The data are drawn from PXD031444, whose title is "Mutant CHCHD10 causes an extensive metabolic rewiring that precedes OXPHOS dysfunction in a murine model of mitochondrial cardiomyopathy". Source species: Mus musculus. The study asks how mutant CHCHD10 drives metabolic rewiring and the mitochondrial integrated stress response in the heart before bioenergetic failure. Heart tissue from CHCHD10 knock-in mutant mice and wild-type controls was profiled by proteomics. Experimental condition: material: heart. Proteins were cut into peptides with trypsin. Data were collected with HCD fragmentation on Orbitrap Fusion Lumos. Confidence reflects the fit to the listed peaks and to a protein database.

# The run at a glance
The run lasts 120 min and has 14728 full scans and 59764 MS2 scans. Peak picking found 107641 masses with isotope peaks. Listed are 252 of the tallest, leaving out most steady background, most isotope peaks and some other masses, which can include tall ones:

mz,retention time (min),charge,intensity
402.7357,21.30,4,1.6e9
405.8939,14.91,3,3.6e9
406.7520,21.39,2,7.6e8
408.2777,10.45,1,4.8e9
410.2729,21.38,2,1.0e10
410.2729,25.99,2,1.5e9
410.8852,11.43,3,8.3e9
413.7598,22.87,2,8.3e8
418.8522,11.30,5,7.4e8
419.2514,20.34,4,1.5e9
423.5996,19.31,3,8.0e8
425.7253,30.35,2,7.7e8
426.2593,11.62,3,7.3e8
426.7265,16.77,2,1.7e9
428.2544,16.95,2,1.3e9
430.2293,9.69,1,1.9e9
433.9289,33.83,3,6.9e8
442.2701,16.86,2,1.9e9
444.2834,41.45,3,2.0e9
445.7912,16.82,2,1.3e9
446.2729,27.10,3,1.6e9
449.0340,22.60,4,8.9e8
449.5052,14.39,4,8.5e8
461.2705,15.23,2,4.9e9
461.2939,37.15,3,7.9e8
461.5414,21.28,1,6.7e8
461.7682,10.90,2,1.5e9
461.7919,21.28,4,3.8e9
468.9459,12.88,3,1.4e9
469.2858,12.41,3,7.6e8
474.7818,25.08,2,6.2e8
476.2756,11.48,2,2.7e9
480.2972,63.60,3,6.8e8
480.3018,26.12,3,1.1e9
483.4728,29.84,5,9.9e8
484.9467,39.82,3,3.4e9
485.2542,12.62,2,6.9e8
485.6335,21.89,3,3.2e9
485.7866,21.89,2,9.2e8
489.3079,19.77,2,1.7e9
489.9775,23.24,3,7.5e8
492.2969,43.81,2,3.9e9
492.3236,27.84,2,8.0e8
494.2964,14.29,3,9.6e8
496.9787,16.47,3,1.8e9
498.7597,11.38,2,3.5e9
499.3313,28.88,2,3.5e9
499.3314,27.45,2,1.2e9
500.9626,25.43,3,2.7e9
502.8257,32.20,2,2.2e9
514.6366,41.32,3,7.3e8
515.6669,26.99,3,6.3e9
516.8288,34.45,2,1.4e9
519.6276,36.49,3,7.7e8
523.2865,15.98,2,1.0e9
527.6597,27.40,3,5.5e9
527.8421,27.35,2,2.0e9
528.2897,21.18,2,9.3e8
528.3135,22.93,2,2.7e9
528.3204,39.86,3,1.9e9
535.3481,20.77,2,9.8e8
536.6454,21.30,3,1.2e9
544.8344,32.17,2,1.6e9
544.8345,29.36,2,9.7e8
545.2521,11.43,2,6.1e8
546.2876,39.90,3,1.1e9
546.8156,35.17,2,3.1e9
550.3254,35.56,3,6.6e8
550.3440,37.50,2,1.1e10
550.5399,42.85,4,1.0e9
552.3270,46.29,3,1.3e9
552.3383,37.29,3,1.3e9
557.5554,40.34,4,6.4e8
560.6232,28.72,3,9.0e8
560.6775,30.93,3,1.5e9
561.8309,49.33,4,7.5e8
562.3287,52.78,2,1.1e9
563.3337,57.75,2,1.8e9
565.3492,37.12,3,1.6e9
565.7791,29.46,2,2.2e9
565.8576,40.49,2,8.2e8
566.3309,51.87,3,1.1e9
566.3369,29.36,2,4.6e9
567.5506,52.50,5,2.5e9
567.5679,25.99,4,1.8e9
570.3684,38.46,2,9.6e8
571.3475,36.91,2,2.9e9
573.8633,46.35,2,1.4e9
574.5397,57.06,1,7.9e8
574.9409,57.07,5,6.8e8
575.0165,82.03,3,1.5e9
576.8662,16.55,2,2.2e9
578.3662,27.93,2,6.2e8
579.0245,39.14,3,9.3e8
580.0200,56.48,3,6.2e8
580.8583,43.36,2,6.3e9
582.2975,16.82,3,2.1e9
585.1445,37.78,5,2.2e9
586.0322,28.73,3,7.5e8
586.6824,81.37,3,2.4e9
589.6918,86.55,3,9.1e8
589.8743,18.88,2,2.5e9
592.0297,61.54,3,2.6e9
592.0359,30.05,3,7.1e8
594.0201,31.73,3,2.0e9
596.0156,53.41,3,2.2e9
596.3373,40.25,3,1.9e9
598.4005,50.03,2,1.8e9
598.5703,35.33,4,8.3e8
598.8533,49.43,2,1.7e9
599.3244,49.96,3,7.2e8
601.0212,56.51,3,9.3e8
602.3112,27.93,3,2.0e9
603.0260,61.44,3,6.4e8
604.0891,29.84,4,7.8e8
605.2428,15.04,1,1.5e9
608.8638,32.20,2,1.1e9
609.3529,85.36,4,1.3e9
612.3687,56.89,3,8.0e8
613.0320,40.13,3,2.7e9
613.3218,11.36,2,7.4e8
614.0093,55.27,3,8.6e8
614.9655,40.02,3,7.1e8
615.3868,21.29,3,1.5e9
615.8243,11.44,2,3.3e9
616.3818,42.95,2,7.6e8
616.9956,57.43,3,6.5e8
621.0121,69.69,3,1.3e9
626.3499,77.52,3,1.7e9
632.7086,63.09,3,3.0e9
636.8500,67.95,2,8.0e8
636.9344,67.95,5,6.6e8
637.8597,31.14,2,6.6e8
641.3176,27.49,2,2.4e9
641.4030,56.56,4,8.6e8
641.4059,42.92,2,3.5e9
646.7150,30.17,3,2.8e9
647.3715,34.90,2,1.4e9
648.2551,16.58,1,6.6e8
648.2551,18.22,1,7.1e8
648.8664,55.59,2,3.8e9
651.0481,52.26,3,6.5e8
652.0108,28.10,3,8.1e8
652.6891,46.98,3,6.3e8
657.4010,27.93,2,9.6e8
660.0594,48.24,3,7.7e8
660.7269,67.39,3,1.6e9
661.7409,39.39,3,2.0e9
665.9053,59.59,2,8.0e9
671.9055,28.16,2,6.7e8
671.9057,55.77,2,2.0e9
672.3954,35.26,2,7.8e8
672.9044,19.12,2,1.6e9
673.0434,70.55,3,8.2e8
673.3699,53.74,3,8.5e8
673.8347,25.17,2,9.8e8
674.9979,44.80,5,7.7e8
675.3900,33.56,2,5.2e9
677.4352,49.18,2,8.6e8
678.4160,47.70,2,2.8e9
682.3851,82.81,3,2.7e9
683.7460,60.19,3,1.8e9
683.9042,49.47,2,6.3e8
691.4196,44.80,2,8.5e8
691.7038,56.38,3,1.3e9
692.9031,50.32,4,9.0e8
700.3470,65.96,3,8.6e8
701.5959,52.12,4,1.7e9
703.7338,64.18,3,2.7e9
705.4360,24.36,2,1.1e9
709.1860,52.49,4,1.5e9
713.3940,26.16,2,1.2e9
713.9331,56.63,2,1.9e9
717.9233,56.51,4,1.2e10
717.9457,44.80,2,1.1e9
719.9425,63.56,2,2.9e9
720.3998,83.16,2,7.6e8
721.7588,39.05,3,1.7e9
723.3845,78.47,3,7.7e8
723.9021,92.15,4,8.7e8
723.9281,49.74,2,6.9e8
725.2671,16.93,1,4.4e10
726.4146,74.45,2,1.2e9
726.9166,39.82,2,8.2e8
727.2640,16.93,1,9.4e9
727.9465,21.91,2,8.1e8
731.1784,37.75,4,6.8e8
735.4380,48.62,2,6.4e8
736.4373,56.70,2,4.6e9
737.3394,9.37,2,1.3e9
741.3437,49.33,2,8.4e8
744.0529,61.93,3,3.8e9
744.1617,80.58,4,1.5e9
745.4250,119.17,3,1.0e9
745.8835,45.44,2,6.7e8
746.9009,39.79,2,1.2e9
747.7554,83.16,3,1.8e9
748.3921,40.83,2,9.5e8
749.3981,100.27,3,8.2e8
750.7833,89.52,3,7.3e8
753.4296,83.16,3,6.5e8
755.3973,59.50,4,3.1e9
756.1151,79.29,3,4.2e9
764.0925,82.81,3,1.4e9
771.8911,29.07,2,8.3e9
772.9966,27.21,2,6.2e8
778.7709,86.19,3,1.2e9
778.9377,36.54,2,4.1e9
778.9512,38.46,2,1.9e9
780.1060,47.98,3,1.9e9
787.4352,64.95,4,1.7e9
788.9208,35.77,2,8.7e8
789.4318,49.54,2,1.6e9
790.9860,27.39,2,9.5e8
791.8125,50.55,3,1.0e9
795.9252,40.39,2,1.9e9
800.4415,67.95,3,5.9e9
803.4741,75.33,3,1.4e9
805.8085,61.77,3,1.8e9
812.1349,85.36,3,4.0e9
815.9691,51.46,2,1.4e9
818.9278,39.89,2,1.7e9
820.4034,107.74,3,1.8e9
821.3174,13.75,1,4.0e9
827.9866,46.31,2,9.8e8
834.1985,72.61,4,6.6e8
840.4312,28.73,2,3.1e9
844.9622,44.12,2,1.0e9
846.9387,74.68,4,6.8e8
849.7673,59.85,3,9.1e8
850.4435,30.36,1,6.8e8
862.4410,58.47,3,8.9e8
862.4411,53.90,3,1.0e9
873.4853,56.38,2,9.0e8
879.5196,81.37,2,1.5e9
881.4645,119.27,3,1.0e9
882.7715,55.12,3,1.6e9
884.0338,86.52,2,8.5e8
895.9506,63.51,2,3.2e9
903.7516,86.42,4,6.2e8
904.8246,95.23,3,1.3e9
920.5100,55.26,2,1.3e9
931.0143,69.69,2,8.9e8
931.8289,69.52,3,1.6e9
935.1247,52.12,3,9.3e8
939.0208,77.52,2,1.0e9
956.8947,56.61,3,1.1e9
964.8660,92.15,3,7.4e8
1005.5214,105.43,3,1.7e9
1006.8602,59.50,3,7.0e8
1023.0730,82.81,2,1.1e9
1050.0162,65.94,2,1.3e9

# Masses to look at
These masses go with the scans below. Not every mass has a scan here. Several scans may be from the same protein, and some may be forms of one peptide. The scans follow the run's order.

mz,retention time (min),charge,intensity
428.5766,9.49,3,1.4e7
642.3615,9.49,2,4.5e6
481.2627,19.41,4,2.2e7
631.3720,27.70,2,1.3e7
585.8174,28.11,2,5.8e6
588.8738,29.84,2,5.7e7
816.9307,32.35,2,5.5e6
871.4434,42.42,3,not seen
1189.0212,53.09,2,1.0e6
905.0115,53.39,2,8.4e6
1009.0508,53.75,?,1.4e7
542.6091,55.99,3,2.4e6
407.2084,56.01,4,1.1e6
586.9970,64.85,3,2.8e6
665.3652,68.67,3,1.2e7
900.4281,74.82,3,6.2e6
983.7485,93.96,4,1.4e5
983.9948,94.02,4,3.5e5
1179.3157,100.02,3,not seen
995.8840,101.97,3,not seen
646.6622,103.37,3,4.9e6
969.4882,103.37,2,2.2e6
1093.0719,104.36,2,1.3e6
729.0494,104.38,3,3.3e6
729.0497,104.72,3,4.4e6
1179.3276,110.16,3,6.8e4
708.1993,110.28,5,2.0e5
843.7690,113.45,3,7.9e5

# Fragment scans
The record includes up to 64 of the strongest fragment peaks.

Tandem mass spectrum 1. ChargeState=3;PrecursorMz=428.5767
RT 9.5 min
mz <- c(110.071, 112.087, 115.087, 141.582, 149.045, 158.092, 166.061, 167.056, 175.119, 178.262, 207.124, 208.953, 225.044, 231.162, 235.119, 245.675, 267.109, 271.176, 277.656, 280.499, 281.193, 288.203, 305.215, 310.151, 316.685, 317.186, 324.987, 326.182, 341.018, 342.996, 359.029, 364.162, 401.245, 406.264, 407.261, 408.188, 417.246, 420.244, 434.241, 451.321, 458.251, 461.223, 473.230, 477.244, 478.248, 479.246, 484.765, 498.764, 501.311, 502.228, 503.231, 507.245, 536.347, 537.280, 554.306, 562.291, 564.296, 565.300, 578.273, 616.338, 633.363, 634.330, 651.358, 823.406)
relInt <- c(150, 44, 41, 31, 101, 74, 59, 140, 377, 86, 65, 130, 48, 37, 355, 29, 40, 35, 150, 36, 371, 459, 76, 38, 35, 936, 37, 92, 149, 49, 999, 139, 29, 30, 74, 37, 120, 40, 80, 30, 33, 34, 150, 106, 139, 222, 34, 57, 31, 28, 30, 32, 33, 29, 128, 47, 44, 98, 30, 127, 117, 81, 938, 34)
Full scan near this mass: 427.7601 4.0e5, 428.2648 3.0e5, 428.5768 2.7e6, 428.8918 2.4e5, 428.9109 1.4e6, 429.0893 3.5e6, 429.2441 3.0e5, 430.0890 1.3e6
Matched peaks:
imm H	110.07
imm R-NH3	112.09
y1-NH3	158.09
y1	175.12
internal-PH-CO	207.12
b1++	231.16
internal-PH	235.12
internal-HE	267.11
y2-NH3	271.18
y4++	277.66
y2	288.20
tag ion	305.22
b3++	317.19
y5++	326.18
internal-PHE	364.16
y3	417.25
b5++	434.24
internal-PHEL	477.24
b6++	498.76
b2-NH3	501.31
y4-NH3	537.28
y4	554.31
b3-NH3	616.34
b3	633.36
y5-NH3	634.33
y5	651.36
y7	823.41
Likeliest peptide: [+304.2071]-RGDPHELR
Estimated confidence: 99%
Other contenders: none
Protein: Electrogenic aspartate/glutamate antiporter SLC25A12, mitochondrial (Slc25a12, Q8BH59)

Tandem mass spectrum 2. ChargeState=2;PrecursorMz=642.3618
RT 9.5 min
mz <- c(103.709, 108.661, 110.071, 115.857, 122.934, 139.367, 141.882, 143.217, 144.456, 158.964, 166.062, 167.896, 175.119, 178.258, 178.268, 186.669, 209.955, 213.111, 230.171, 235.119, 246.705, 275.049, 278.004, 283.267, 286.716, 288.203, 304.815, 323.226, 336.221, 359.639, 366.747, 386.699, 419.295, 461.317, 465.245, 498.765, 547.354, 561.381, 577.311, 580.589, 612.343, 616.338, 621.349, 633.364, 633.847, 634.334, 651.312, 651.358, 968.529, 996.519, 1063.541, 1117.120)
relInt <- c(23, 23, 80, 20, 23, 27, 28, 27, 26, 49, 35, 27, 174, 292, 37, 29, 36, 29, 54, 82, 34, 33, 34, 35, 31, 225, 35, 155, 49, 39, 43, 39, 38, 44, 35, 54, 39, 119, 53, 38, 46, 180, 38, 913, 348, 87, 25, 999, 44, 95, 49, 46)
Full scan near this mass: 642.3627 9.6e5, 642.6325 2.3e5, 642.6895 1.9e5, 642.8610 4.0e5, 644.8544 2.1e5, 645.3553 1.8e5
The same neutral mass as scan 1, at another charge and at about the same time. Shared peaks include that scan's b3, b6++, y1, y2 and y5.
Matched peaks:
imm H	110.07
y1	175.12
internal-PH	235.12
y2	288.20
b1	461.32
b6++	498.77
b3-NH3	616.34
b3	633.36
precursor-NH3++	633.85
y5-NH3	634.33
y5	651.36
a6	968.53
b6	996.52
Likeliest peptide: [+304.2071]-RGDPHELR
Estimated confidence: 80%
Other contenders: something else [20%]
Protein: Electrogenic aspartate/glutamate antiporter SLC25A12, mitochondrial (Slc25a12, Q8BH59), if the peptide is right

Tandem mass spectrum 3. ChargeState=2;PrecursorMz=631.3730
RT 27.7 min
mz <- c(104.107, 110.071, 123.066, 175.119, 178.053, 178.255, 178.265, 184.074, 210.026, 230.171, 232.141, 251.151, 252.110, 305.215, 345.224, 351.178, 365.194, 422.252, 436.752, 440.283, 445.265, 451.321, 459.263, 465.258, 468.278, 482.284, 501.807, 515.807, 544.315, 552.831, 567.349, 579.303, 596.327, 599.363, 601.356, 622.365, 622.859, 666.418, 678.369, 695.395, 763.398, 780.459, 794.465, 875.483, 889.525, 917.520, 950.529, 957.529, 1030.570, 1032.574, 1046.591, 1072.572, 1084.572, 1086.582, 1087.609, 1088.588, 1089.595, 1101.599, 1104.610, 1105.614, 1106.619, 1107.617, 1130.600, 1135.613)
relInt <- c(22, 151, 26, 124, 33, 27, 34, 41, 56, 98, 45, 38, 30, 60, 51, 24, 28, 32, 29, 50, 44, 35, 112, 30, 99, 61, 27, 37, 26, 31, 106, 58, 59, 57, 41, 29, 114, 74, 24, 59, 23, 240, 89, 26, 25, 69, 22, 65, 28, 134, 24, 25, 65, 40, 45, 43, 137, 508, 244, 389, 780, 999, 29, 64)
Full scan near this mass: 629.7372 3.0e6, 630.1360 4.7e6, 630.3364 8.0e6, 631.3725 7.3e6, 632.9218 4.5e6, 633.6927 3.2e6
Matched peaks:
imm H	110.07
y1	175.12
y2	232.14
tag ion	305.22
y3	345.22
internal-VNH	351.18
internal-NHL	365.19
a1	440.28
b5++	459.26
y4-NH3	465.26
b1	468.28
y4	482.28
b6++	515.81
b7++	544.32
b2	567.35
y5-NH3	579.30
y5	596.33
precursor-H2O++	622.37
precursor-NH3++	622.86
b3	666.42
y6-NH3	678.37
y6	695.40
b4	780.46
y7	794.47
a5	889.53
b5	917.52
Likeliest peptide: [+304.2071]-YVVNHLGR
Estimated confidence: 99%
Other contenders: none
Protein: NADH dehydrogenase [ubiquinone] 1 alpha subcomplex subunit 9, mitochondrial (Ndufa9, Q9DC69)

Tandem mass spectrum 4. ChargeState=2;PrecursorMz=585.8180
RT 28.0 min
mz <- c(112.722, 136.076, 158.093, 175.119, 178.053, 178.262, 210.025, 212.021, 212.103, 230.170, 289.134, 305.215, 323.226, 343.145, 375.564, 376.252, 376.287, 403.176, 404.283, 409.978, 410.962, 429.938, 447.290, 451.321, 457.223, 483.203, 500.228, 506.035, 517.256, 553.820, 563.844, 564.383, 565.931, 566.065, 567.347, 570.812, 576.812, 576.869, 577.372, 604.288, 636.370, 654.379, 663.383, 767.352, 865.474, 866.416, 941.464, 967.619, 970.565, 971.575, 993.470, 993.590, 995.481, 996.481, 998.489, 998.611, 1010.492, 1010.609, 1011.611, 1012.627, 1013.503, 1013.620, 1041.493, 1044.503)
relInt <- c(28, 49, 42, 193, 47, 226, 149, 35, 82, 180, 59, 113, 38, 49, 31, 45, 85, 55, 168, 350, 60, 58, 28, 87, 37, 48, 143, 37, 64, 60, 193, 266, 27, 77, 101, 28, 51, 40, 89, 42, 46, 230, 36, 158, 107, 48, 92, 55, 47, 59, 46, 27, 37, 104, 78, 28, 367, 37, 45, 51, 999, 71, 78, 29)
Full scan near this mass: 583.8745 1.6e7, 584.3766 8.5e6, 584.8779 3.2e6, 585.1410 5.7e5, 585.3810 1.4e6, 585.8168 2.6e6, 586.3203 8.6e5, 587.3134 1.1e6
Matched peaks:
imm Y	136.08
y1-NH3	158.09
y1	175.12
y2-NH3	289.13
tag ion	305.22
internal-PNM	343.15
a1	376.29
y3-NH3	403.18
b1	404.28
y4-NH3	500.23
y4	517.26
b2	567.35
precursor-H2O++	576.81
y5	604.29
b3-H2O	636.37
b3	654.38
y6	767.35
b5	865.47
Likeliest peptide: [+304.2071]-VYSPNMR
Estimated confidence: 99%
Other contenders: none
Protein: AMP deaminase 3 (Ampd3, O08739)

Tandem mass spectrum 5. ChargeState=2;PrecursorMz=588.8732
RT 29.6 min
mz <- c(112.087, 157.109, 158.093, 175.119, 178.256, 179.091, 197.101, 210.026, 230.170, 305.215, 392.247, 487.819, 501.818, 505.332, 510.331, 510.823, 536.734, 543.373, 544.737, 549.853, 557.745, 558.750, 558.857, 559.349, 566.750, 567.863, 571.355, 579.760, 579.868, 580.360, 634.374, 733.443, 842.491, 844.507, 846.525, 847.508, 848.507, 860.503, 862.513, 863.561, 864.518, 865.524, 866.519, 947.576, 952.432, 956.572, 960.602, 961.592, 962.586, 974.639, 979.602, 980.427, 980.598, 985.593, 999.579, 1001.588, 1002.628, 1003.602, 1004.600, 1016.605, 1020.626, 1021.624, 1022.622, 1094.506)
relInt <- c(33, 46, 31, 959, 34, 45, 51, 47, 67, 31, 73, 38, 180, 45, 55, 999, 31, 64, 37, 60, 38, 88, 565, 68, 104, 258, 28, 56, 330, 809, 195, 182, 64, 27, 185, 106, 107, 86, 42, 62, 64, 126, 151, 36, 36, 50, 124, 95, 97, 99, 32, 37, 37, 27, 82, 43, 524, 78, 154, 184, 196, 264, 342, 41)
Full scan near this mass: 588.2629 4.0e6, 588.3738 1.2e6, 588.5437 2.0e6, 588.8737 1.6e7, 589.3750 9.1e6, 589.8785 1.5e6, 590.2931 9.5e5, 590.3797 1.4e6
Matched peaks:
imm R-NH3	112.09
y1-H2O	157.11
y1-NH3	158.09
y1	175.12
tag ion	305.22
b1	392.25
b6++	501.82
b2	505.33
y4	543.37
precursor-H2O++	579.87
precursor-NH3++	580.36
b3	634.37
b4	733.44
b5	846.53
a6	974.64
b6-NH3	985.59
b6	1002.63
Likeliest peptide: [+304.2071]-SIEVLRR
Estimated confidence: 90%
Other contenders: none
Protein: NADH dehydrogenase [ubiquinone] 1 alpha subcomplex subunit 9, mitochondrial (Ndufa9, Q9DC69) (or a close relative)

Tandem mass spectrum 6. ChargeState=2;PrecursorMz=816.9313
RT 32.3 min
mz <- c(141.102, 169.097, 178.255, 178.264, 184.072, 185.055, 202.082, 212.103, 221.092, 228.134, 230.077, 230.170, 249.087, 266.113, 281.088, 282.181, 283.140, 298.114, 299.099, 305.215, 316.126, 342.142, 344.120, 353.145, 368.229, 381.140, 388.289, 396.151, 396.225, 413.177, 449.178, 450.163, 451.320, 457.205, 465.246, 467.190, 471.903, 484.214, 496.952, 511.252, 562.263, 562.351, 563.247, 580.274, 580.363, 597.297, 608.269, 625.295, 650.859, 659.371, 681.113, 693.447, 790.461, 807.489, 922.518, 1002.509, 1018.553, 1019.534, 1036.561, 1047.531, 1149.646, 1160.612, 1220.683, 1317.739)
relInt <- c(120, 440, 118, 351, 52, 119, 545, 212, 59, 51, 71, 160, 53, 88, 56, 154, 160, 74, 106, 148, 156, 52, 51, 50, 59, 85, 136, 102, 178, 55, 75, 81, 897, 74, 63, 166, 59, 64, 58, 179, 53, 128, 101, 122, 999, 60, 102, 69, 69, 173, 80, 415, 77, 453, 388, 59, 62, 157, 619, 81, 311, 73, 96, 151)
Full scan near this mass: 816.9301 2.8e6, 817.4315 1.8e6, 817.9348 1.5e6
Matched peaks:
internal-PA-CO	141.10
internal-PA	169.10
b2-H2O	184.07
b2-NH3	185.06
b2	202.08
internal-NP	212.10
internal-LN	228.13
internal-ND	230.08
internal-PAL	282.18
internal-NPA	283.14
b3-H2O	298.11
b3-NH3	299.10
tag ion	305.22
b3	316.13
internal-NDN	344.12
b4-NH3	396.15
internal-NPAL	396.23
b4	413.18
y1	451.32
internal-LNDN	457.21
b5-NH3	467.19
b5	484.21
internal-PALND	511.25
y2-H2O	562.35
b6-NH3	580.27
y2	580.36
b6	597.30
internal-PALNDN	625.30
y9-NH3++	650.86
y9++	659.37
y3	693.45
y4-NH3	790.46
y4	807.49
y5	922.52
y6-H2O	1018.55
y6-NH3	1019.53
y6	1036.56
y7	1149.65
y8	1220.68
y9	1317.74
Likeliest peptide: NSNPALNDNLEK[+304.2071]
Estimated confidence: 99%
Other contenders: none
Protein: Chloride intracellular channel protein 1 (Clic1, Q9Z1Q5)

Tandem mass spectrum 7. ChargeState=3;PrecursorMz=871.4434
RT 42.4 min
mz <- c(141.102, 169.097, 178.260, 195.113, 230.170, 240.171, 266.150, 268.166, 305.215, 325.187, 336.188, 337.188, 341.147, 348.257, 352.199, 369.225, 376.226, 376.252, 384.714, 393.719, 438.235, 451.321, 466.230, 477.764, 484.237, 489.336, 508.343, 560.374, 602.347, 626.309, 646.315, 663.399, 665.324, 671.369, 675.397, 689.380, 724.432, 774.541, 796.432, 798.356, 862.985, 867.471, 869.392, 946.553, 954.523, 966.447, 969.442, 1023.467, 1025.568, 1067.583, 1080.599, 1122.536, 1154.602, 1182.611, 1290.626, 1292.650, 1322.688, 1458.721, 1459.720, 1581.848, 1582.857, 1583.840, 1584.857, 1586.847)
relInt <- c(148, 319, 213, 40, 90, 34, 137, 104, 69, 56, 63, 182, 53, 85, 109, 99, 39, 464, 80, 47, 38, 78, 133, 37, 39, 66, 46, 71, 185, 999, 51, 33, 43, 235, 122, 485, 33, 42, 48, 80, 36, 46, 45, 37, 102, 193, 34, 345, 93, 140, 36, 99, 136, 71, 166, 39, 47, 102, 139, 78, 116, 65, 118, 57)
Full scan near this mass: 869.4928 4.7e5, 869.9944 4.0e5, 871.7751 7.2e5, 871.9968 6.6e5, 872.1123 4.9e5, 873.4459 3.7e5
Matched peaks:
internal-PA-CO	141.10
internal-PA	169.10
internal-PP	195.11
internal-PPA	266.15
internal-PAV	268.17
tag ion	305.22
internal-PAVG	325.19
internal-PPAA	337.19
internal-PAGD	341.15
a1	348.26
y3-NH3	352.20
y3	369.23
b1	376.25
internal-PPAAE	466.23
b3	602.35
y5	626.31
b4-H2O	671.37
b4	689.38
y7	798.36
y8	869.39
b7	954.52
y9	966.45
y10	1023.47
b8	1025.57
y11	1122.54
b9	1154.60
y13	1290.63
b11	1322.69
y15	1458.72
y15 M+1	1459.72
Likeliest peptide: [+304.2071]-APESPPAAEPAPAVGPAGDPC[+57.0215]PPR
Estimated confidence: 99%
Other contenders: none
Protein: Polymerase (RNA) II (DNA directed) polypeptide M (Polr2m, A0A3B2WBC6)

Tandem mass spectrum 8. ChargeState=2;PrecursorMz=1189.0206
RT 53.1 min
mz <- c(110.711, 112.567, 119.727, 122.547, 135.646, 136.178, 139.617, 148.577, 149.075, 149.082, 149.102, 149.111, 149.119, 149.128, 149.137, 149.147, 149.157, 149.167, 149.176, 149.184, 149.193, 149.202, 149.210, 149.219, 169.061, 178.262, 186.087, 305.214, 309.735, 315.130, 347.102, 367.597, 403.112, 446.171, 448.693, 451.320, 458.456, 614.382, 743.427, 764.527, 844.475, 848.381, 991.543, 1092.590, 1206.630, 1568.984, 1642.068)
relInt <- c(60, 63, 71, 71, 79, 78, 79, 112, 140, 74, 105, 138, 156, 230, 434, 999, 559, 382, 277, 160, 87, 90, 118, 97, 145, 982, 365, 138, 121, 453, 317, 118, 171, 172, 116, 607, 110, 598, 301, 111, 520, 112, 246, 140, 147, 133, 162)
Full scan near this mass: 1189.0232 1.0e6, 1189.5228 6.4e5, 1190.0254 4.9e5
Matched peaks:
b2-NH3	169.06
b2	186.09
tag ion	305.21
b3	315.13
internal-C[+57.0215]AD	347.10
b4	446.17
y1	451.32
y2	614.38
y3	743.43
y4	844.48
y5	991.54
y6	1092.59
y7	1206.63
Likeliest peptide: GQEMC[+57.0215]ADYSENTFTEYK[+304.2071]
Estimated confidence: 99%
Other contenders: none
Protein: Vitamin D-binding protein (Gc, P21614)

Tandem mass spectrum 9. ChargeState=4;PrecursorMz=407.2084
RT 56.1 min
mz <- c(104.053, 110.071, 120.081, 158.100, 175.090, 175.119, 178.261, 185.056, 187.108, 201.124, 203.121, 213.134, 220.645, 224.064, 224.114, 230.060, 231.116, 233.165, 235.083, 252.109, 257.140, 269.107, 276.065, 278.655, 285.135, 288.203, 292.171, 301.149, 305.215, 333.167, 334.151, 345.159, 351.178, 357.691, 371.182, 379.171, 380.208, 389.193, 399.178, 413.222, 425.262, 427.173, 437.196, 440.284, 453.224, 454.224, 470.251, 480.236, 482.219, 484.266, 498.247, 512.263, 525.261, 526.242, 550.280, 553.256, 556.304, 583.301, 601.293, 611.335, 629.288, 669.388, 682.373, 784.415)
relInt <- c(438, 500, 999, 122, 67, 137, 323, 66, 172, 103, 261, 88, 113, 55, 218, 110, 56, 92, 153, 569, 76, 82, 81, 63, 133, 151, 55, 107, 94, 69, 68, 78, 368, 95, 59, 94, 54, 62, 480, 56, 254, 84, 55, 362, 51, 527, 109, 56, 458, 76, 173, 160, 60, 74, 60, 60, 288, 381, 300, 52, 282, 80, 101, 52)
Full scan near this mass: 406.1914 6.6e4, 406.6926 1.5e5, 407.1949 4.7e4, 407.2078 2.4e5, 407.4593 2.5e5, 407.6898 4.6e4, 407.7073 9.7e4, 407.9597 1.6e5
Matched peaks:
imm M	104.05
imm H	110.07
y1	175.12
y3++	213.13
y4++	278.66
y2	288.20
tag ion	305.22
y3	425.26
y4	556.30
y5	669.39
y6	784.42
Likeliest peptide: [+304.2071]-C[+57.0215]DVYDIMHLR
Estimated confidence: 99%
Other contenders: none
Protein: NADH dehydrogenase [ubiquinone] 1 alpha subcomplex subunit 9, mitochondrial (Ndufa9, Q9DC69)

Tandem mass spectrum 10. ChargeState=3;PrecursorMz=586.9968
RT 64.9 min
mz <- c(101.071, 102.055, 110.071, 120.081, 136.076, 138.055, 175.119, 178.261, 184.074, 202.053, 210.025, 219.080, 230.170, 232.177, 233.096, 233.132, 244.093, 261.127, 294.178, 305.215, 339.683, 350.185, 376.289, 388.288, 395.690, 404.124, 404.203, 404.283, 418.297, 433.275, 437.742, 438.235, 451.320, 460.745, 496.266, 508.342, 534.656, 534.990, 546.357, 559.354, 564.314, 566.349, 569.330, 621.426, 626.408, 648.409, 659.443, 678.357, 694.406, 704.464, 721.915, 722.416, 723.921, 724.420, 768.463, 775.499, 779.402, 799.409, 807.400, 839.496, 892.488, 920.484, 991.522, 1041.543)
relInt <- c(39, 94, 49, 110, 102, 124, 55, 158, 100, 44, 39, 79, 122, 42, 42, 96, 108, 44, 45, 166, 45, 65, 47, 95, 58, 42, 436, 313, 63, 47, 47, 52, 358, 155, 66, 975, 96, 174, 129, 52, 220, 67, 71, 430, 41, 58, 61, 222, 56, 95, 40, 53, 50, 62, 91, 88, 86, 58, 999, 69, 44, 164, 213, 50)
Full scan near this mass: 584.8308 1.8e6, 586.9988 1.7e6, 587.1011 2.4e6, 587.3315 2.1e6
Matched peaks:
imm E	102.06
internal-AM[+15.9949]	219.08
internal-M[+15.9949]L-CO	233.13
internal-NE	244.09
internal-M[+15.9949]L	261.13
tag ion	305.22
a1	376.29
internal-C[+57.0215]NE	404.12
b1	404.28
y1	451.32
y2	508.34
b2	564.31
y3	621.43
b3	678.36
y4-CH4SO	704.46
y4	768.46
y5-CH4SO	775.50
a4	779.40
b4	807.40
y5	839.50
a5	892.49
b5	920.48
b6	991.52
Likeliest peptide: [+304.2071]-VC[+57.0215]NELAM[+15.9949]LGK[+304.2071]
Estimated confidence: 99%
Other contenders: none
Protein: Vitamin D-binding protein (Gc, P21614)

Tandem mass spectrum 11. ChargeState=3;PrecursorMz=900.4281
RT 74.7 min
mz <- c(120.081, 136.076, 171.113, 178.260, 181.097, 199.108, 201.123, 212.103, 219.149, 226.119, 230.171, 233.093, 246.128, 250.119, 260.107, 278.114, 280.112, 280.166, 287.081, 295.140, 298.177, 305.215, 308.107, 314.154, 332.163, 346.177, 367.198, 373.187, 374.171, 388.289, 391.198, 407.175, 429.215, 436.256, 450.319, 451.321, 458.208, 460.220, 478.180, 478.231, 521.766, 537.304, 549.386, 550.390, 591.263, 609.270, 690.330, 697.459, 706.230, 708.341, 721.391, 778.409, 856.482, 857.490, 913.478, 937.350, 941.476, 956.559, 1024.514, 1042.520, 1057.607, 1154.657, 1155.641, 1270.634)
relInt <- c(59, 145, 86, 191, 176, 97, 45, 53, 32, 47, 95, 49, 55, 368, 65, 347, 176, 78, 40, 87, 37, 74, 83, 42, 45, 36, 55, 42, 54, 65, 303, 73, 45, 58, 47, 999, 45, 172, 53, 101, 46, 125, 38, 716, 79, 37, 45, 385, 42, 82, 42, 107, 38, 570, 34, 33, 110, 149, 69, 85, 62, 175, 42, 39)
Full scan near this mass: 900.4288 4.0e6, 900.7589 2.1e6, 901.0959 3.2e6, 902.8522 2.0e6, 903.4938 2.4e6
Matched peaks:
imm F	120.08
imm Y	136.08
internal-PT-CO	171.11
internal-PT-H2O	181.10
internal-PT	199.11
internal-LS	201.12
internal-NP	212.10
a2	250.12
b2-H2O	260.11
b2	278.11
internal-C[+57.0215]F-CO	280.11
internal-PTV-H2O	280.17
internal-PTV	298.18
tag ion	305.22
internal-C[+57.0215]F	308.11
internal-LSM-H2O	314.15
internal-LSM	332.16
b3-H2O	373.19
b3-NH3	374.17
b3	391.20
internal-VC[+57.0215]F	407.18
y1	451.32
internal-PTVC[+57.0215]	458.21
b4-H2O	460.22
b4	478.23
y2	550.39
b5-H2O	591.26
b5	609.27
b6-H2O	690.33
y3	697.46
b6	708.34
y4	857.49
y5	956.56
y6	1057.61
y7	1154.66
Likeliest peptide: NYLSMVGSC[+57.0215]C[+57.0215]TSANPTVC[+57.0215]FVK[+304.2071]
Estimated confidence: 99%
Other contenders: none
Protein: Vitamin D-binding protein (Gc, P21614)

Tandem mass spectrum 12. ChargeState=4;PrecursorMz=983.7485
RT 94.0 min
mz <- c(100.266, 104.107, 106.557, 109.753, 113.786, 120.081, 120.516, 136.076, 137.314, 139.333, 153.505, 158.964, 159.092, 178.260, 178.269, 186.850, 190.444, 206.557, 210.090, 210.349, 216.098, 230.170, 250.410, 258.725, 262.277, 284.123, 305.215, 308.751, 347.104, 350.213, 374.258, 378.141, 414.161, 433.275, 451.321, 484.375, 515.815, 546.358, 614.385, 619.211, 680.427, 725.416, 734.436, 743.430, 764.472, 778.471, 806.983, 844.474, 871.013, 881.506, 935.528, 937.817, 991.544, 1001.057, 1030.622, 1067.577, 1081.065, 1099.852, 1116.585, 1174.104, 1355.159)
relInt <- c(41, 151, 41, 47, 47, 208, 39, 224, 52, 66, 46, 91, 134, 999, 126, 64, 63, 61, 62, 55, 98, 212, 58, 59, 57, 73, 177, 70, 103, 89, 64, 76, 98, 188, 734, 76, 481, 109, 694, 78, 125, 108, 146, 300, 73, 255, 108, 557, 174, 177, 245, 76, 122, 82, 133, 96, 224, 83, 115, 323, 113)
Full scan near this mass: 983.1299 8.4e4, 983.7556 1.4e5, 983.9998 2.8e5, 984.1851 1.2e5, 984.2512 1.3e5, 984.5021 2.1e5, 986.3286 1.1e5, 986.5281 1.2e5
Compared with scan 8, this peptide measures about 1554.94 Da heavier. Recurring here: scan 8's y1, y2, y3, y4 and y5.
Matched peaks:
imm F	120.08
imm Y	136.08
internal-NT	216.10
tag ion	305.22
internal-C[+57.0215]AD	347.10
b1	433.28
y1	451.32
b2	546.36
y2	614.39
y3-H2O	725.42
b4	734.44
y3	743.43
b8++	778.47
b9++	806.98
y4	844.47
b10++	871.01
b5	881.51
b11++	935.53
y5	991.54
b12++	1001.06
b13++	1081.07
b14++	1116.59
b15++	1174.10
b18-NH3++	1355.16
Likeliest peptide: [+304.2071]-QLTSFIEK[+304.2071]GQEMC[+57.0215]ADYSENTFTEYK[+304.2071]
Estimated confidence: 99%
Other contenders: none
Protein: Vitamin D-binding protein (Gc, P21614)

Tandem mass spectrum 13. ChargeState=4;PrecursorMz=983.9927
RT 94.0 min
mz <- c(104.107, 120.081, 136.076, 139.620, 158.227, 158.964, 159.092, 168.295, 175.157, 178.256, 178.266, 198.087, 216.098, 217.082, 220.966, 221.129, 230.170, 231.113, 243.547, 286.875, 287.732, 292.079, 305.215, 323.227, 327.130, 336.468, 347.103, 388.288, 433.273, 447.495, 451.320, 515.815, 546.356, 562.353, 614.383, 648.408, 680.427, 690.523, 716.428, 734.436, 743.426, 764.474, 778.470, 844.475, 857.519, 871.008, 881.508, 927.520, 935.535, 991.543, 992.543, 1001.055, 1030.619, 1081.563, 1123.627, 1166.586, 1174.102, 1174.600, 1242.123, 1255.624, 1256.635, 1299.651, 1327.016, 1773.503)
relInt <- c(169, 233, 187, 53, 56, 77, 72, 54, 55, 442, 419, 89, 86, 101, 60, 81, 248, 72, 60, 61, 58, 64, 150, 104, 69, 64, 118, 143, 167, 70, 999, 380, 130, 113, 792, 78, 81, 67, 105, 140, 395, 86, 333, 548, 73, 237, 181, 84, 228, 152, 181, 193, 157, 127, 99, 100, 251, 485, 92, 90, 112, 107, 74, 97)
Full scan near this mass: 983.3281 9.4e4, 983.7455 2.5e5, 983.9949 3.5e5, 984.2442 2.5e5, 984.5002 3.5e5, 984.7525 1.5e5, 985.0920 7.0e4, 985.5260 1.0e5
Relative to scan 12, this peptide measures about 0.98 Da heavier. The peaks in common include that scan's b11++, b12++, b15++, y1, y2, y3, y4 and y5.
Matched peaks:
imm F	120.08
imm Y	136.08
internal-SE	217.08
internal-MC[+57.0215]	292.08
tag ion	305.22
internal-C[+57.0215]AD	347.10
b1	433.27
y1	451.32
b2	546.36
internal-EK[+304.2071]	562.35
y2	614.38
b4-H2O	716.43
b4	734.44
y3	743.43
b8++	778.47
y4	844.48
b10++	871.01
b5	881.51
b11++	935.54
y5	991.54
b12-NH3++	992.54
b12++	1001.06
b7	1123.63
b15++	1174.10
b15++ M+1	1174.60
b16++	1255.62
Likeliest peptide: [+304.2071]-QLTSFIEK[+304.2071]GQEMC[+57.0215]ADYSEN[+0.9840]TFTEYK[+304.2071]
Estimated confidence: 65%
Other contenders: [+304.2071]-QLTSFIEK[+304.2071]GQEMC[+57.0215]ADYSENTFTEYK[+304.2071] with an M+1 precursor [25%]
Protein: Vitamin D-binding protein (Gc, P21614)

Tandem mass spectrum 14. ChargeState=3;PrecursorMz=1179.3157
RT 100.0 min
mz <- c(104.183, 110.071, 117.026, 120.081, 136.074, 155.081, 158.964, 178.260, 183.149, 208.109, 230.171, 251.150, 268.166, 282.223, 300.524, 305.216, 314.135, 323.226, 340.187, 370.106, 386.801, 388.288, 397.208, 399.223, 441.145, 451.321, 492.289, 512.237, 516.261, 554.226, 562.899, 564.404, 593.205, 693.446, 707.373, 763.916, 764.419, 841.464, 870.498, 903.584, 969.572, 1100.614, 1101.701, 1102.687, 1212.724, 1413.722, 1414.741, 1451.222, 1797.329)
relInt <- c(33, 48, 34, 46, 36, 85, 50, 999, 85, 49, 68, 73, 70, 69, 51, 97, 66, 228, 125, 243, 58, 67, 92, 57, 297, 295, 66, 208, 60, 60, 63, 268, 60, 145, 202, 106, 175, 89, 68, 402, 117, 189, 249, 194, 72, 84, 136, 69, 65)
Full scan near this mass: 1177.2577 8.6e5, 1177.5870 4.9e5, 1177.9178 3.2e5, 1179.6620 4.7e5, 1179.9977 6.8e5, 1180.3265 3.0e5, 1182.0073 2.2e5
Matched peaks:
imm H	110.07
internal-LPG	268.17
tag ion	305.22
internal-PTD	314.14
internal-PLE	340.19
internal-PGLE	397.21
y1	451.32
internal-PGLED	512.24
y2	564.40
y3	693.45
b10++	707.37
b11++	763.92
b11++ M+1	764.42
b5	870.50
y5	903.58
b6	969.57
b7	1100.61
y8-NH3	1212.72
b10	1413.72
Likeliest peptide: [+304.2071]-IHISDVMPTDLPGLEDLGVQPTPLELK[+304.2071]
Estimated confidence: 90%
Other contenders: none
Protein: NADH dehydrogenase [ubiquinone] 1 alpha subcomplex subunit 9, mitochondrial (Ndufa9, Q9DC69)

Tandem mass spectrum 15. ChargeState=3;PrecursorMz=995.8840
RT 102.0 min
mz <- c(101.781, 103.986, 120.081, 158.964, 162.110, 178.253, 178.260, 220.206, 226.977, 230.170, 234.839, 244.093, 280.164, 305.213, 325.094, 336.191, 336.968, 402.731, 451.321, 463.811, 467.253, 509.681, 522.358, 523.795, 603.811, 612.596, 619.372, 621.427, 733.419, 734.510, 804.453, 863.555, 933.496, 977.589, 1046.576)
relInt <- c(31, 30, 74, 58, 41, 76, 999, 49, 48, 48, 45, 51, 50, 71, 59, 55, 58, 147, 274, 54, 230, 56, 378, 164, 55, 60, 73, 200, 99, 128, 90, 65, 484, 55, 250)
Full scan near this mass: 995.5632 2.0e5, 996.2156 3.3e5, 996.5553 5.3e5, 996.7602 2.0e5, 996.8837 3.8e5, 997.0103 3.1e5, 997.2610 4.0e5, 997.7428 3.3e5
Matched peaks:
imm F	120.08
internal-DQ	244.09
tag ion	305.21
y1	451.32
y2	522.36
b3	619.37
y3	621.43
b4	733.42
y4	734.51
b5	804.45
y5	863.56
b6	933.50
y6	977.59
b7	1046.58
Likeliest peptide: [+304.2071]-NLSNAEIC[+57.0215]SVFLLDQNELVAK[+304.2071]
Estimated confidence: 99%
Other contenders: none
Protein: cGMP-dependent 3',5'-cyclic phosphodiesterase (Pde2a, Q922S4)

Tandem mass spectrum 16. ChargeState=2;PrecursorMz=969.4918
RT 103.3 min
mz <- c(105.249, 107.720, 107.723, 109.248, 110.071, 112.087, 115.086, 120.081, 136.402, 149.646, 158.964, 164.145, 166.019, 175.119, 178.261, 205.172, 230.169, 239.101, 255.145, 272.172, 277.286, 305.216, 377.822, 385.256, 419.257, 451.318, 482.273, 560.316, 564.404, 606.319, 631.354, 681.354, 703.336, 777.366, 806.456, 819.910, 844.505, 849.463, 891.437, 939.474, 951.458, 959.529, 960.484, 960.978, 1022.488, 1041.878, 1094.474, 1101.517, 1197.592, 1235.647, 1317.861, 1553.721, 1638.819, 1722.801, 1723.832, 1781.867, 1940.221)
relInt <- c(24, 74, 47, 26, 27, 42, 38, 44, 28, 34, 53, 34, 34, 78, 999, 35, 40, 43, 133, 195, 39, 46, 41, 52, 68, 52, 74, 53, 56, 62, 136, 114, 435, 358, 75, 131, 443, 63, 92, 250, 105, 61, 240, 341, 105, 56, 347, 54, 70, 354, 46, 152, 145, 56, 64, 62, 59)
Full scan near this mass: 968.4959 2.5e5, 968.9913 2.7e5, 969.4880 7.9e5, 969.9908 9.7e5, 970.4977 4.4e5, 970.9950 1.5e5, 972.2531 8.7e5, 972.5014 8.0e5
Matched peaks:
imm R-NH3	112.09
imm F	120.08
y1	175.12
y2-NH3	255.15
y2	272.17
tag ion	305.22
y3	385.26
b1	419.26
y4-NH3	482.27
b3	703.34
y7	844.51
y8	959.53
precursor-H2O++	960.48
precursor-NH3++	960.98
b6	1094.47
y10	1235.65
b10	1553.72
Likeliest peptide: [+304.2071]-NFDFEDVFVNIPR and a sodium ion in place of a proton (+21.982 Da), position not fixed by the fragments
Estimated confidence: 90%
Other contenders: none
Protein: NADH dehydrogenase [ubiquinone] 1 alpha subcomplex subunit 9, mitochondrial (Ndufa9, Q9DC69)

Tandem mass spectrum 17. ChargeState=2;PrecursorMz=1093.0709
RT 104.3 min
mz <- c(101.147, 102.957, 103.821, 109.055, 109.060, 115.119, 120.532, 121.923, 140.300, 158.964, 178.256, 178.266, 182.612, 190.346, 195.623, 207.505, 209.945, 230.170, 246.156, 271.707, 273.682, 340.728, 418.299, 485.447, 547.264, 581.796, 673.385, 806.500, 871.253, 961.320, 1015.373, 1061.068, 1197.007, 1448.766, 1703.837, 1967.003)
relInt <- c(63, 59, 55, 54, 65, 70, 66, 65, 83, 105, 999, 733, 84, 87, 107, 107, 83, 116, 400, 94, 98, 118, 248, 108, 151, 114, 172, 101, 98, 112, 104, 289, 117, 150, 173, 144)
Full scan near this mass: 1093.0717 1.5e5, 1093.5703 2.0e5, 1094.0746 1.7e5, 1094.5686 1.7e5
Matched peaks:
y2	246.16
b1	418.30
y4	547.26
b4-CH4SO	673.39
precursor-CH4SO++	1061.07
y12	1448.77
y15-CH4SO	1703.84
Likeliest peptide: [+304.2071]-LM[+15.9949]GDLGQLTFLEWDAR
Estimated confidence: 90%
Other contenders: none
Protein: NADH dehydrogenase [ubiquinone] 1 alpha subcomplex subunit 9, mitochondrial (Ndufa9, Q9DC69)

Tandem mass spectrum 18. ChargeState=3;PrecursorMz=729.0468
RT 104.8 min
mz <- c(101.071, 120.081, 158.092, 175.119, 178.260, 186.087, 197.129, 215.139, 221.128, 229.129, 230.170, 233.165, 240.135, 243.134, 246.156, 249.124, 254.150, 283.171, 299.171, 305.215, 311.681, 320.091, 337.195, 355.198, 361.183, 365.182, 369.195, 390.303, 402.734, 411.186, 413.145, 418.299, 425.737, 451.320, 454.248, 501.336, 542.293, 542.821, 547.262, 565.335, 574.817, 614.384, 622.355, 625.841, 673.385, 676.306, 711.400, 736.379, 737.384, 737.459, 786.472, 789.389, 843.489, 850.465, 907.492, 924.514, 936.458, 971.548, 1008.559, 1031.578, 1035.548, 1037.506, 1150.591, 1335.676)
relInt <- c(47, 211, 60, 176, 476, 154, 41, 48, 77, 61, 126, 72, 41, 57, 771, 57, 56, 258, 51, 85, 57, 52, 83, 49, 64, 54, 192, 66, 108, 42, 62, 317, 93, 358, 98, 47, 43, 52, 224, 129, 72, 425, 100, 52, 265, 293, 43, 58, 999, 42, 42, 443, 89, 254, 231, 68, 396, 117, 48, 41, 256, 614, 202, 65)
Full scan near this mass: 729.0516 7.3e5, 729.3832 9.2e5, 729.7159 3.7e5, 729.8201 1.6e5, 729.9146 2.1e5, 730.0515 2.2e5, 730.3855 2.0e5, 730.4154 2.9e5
The same neutral mass as scan 17, at another charge and at about the same time. Recurring here: scan 17's b1, y2 and y4.
Matched peaks:
imm Q	101.07
imm F	120.08
y1-NH3	158.09
y1	175.12
internal-GQ	186.09
internal-LT-H2O	197.13
internal-LT	215.14
internal-TF-CO	221.13
y2-NH3	229.13
internal-LE	243.13
y2	246.16
internal-TF	249.12
internal-LGQ	299.17
tag ion	305.22
internal-M[+15.9949]GD	320.09
y3	361.18
a1	390.30
b1	418.30
b2-CH4SO	501.34
y4	547.26
b2	565.34
b3	622.36
b4-CH4SO	673.39
y5	676.31
b4	737.38
b5-CH4SO	786.47
y6	789.39
b6-CH4SO	843.49
b5	850.47
b6	907.49
y7	936.46
b7-CH4SO	971.55
b7	1035.55
y8	1037.51
y9	1150.59
y11	1335.68
Likeliest peptide: [+304.2071]-LM[+15.9949]GDLGQLTFLEWDAR
Estimated confidence: 99%
Other contenders: none
Protein: NADH dehydrogenase [ubiquinone] 1 alpha subcomplex subunit 9, mitochondrial (Ndufa9, Q9DC69)

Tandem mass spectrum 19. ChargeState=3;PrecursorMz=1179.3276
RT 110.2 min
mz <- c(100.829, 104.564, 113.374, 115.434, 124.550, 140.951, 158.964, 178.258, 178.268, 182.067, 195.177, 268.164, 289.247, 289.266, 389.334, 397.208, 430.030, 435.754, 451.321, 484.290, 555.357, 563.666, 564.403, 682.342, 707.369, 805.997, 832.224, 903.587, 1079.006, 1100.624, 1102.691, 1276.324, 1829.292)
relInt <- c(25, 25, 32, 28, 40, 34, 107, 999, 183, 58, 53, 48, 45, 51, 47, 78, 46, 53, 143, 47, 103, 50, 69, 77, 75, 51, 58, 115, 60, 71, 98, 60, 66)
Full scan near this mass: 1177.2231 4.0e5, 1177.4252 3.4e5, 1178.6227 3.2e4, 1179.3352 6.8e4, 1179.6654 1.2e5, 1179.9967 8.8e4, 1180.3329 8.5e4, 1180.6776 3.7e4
Same precursor as scan 14, but 10 min later. Recurring here: that scan's b7, b10++, y1, y2 and y5.
Matched peaks:
internal-LPG	268.16
internal-PGLE	397.21
b5++	435.75
y1	451.32
b2	555.36
y2	564.40
b10++	707.37
y5	903.59
b7	1100.62
Likeliest peptide: [+304.2071]-IHISDVMPTDLPGLEDLGVQPTPLELK[+304.2071]
Estimated confidence: 90%
Other contenders: none
Protein: NADH dehydrogenase [ubiquinone] 1 alpha subcomplex subunit 9, mitochondrial (Ndufa9, Q9DC69)

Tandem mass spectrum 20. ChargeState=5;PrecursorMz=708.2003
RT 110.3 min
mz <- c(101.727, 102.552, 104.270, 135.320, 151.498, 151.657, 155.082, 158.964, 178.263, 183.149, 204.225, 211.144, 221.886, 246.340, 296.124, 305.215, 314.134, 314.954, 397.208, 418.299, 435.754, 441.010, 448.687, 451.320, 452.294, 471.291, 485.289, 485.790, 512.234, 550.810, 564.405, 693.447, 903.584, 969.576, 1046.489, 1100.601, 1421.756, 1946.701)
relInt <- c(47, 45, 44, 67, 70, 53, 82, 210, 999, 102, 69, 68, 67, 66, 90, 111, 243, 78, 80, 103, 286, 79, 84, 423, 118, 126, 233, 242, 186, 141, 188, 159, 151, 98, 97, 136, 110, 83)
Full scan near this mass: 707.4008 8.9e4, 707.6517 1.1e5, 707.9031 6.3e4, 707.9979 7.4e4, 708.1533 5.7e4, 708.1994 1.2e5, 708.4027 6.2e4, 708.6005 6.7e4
Matched peaks:
internal-PTD-H2O	296.12
tag ion	305.22
internal-PTD	314.13
internal-PGLE	397.21
b1	418.30
b5++	435.75
y1	451.32
y5++	452.29
b6++	485.29
b6++ M+1	485.79
internal-PGLED	512.23
b7++	550.81
y2	564.41
y3	693.45
y5	903.58
b6	969.58
b7	1100.60
Likeliest peptide: [+304.2071]-IHISDVMPTDLPGLEDLGVQPTPLELK[+304.2071] with an M+1 precursor
Estimated confidence: 90%
Other contenders: none
Protein: NADH dehydrogenase [ubiquinone] 1 alpha subcomplex subunit 9, mitochondrial (Ndufa9, Q9DC69)

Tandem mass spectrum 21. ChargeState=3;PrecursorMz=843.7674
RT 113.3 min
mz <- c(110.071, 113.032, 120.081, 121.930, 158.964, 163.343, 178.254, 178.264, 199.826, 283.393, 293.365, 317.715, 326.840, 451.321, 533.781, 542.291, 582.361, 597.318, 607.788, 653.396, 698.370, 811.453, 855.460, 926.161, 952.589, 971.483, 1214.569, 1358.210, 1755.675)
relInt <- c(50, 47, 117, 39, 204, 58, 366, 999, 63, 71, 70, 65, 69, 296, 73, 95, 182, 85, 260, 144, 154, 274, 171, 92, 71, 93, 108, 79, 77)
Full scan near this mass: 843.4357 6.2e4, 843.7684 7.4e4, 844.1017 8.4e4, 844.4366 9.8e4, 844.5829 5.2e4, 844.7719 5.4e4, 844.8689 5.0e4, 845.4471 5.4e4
Matched peaks:
imm F	120.08
y1	451.32
y2	582.36
b2	597.32
y3	653.40
b3	698.37
b4	811.45
y5	855.46
b5	971.48
b7	1214.57
Likeliest peptide: [+304.2071]-YETLC[+57.0215]NELSFLSDAMK[+304.2071]
Estimated confidence: 99%
Other contenders: none
Protein: AMP deaminase 3 (Ampd3, O08739)

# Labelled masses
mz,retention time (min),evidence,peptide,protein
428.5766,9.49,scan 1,[+304.2071]-RGDPHELR,Slc25a12
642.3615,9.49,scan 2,[+304.2071]-RGDPHELR (uncertain),"Slc25a12, if the peptide is right"
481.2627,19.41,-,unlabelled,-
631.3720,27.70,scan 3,[+304.2071]-YVVNHLGR,Ndufa9
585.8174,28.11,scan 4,[+304.2071]-VYSPNMR,Ampd3
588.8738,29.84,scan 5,[+304.2071]-SIEVLRR,Ndufa9 (or a close relative)
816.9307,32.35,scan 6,NSNPALNDNLEK[+304.2071],Clic1
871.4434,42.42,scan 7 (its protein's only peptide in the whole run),[+304.2071]-APESPPAAEPAPAVGPAGDPC[+57.0215]PPR,Polr2m (rests on one peptide)
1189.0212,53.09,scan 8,GQEMC[+57.0215]ADYSENTFTEYK[+304.2071],Gc
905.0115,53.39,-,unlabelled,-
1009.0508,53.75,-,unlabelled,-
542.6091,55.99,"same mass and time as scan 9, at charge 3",[+304.2071]-C[+57.0215]DVYDIMHLR,Ndufa9
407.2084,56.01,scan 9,[+304.2071]-C[+57.0215]DVYDIMHLR,Ndufa9
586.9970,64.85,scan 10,[+304.2071]-VC[+57.0215]NELAM[+15.9949]LGK[+304.2071],Gc
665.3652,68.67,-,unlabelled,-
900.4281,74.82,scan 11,NYLSMVGSC[+57.0215]C[+57.0215]TSANPTVC[+57.0215]FVK[+304.2071],Gc
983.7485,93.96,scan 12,[+304.2071]-QLTSFIEK[+304.2071]GQEMC[+57.0215]ADYSENTFTEYK[+304.2071],Gc
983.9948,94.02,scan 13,[+304.2071]-QLTSFIEK[+304.2071]GQEMC[+57.0215]ADYSEN[+0.9840]TFTEYK[+304.2071] (uncertain),Gc
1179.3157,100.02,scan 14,[+304.2071]-IHISDVMPTDLPGLEDLGVQPTPLELK[+304.2071],Ndufa9
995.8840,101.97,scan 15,[+304.2071]-NLSNAEIC[+57.0215]SVFLLDQNELVAK[+304.2071],Pde2a
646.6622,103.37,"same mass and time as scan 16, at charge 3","[+304.2071]-NFDFEDVFVNIPR plus a sodium ion in place of a proton (+21.982 Da), site not determined",Ndufa9
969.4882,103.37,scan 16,"[+304.2071]-NFDFEDVFVNIPR plus a sodium ion in place of a proton (+21.982 Da), site not determined",Ndufa9
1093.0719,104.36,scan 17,[+304.2071]-LM[+15.9949]GDLGQLTFLEWDAR,Ndufa9
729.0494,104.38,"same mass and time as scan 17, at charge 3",[+304.2071]-LM[+15.9949]GDLGQLTFLEWDAR,Ndufa9
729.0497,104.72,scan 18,[+304.2071]-LM[+15.9949]GDLGQLTFLEWDAR,Ndufa9
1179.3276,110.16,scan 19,[+304.2071]-IHISDVMPTDLPGLEDLGVQPTPLELK[+304.2071],Ndufa9
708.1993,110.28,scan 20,[+304.2071]-IHISDVMPTDLPGLEDLGVQPTPLELK[+304.2071] with an M+1 precursor,Ndufa9
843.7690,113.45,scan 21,[+304.2071]-YETLC[+57.0215]NELSFLSDAMK[+304.2071],Ampd3

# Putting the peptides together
- Scans 3, 5, 9, 14, 16, 17, 18, 19 and 20: 6 peptides of NADH dehydrogenase [ubiquinone] 1 alpha subcomplex subunit 9, mitochondrial (Ndufa9, Q9DC69). These scans cover residues 68-75, 86-111, 138-150 and 322-355 of its 377 residues. 1 of the peptides could also come from a close relative.
- Scans 4 and 21: 2 peptides of AMP deaminase 3 (Ampd3, O08739). These scans cover residues 461-467 and 742-757 of its 766 residues.
- Scans 8, 10, 11, 12 and 13: 4 peptides of Vitamin D-binding protein (Gc, P21614). These scans cover residues 28-37, 181-201 and 395-419 of its 476 residues.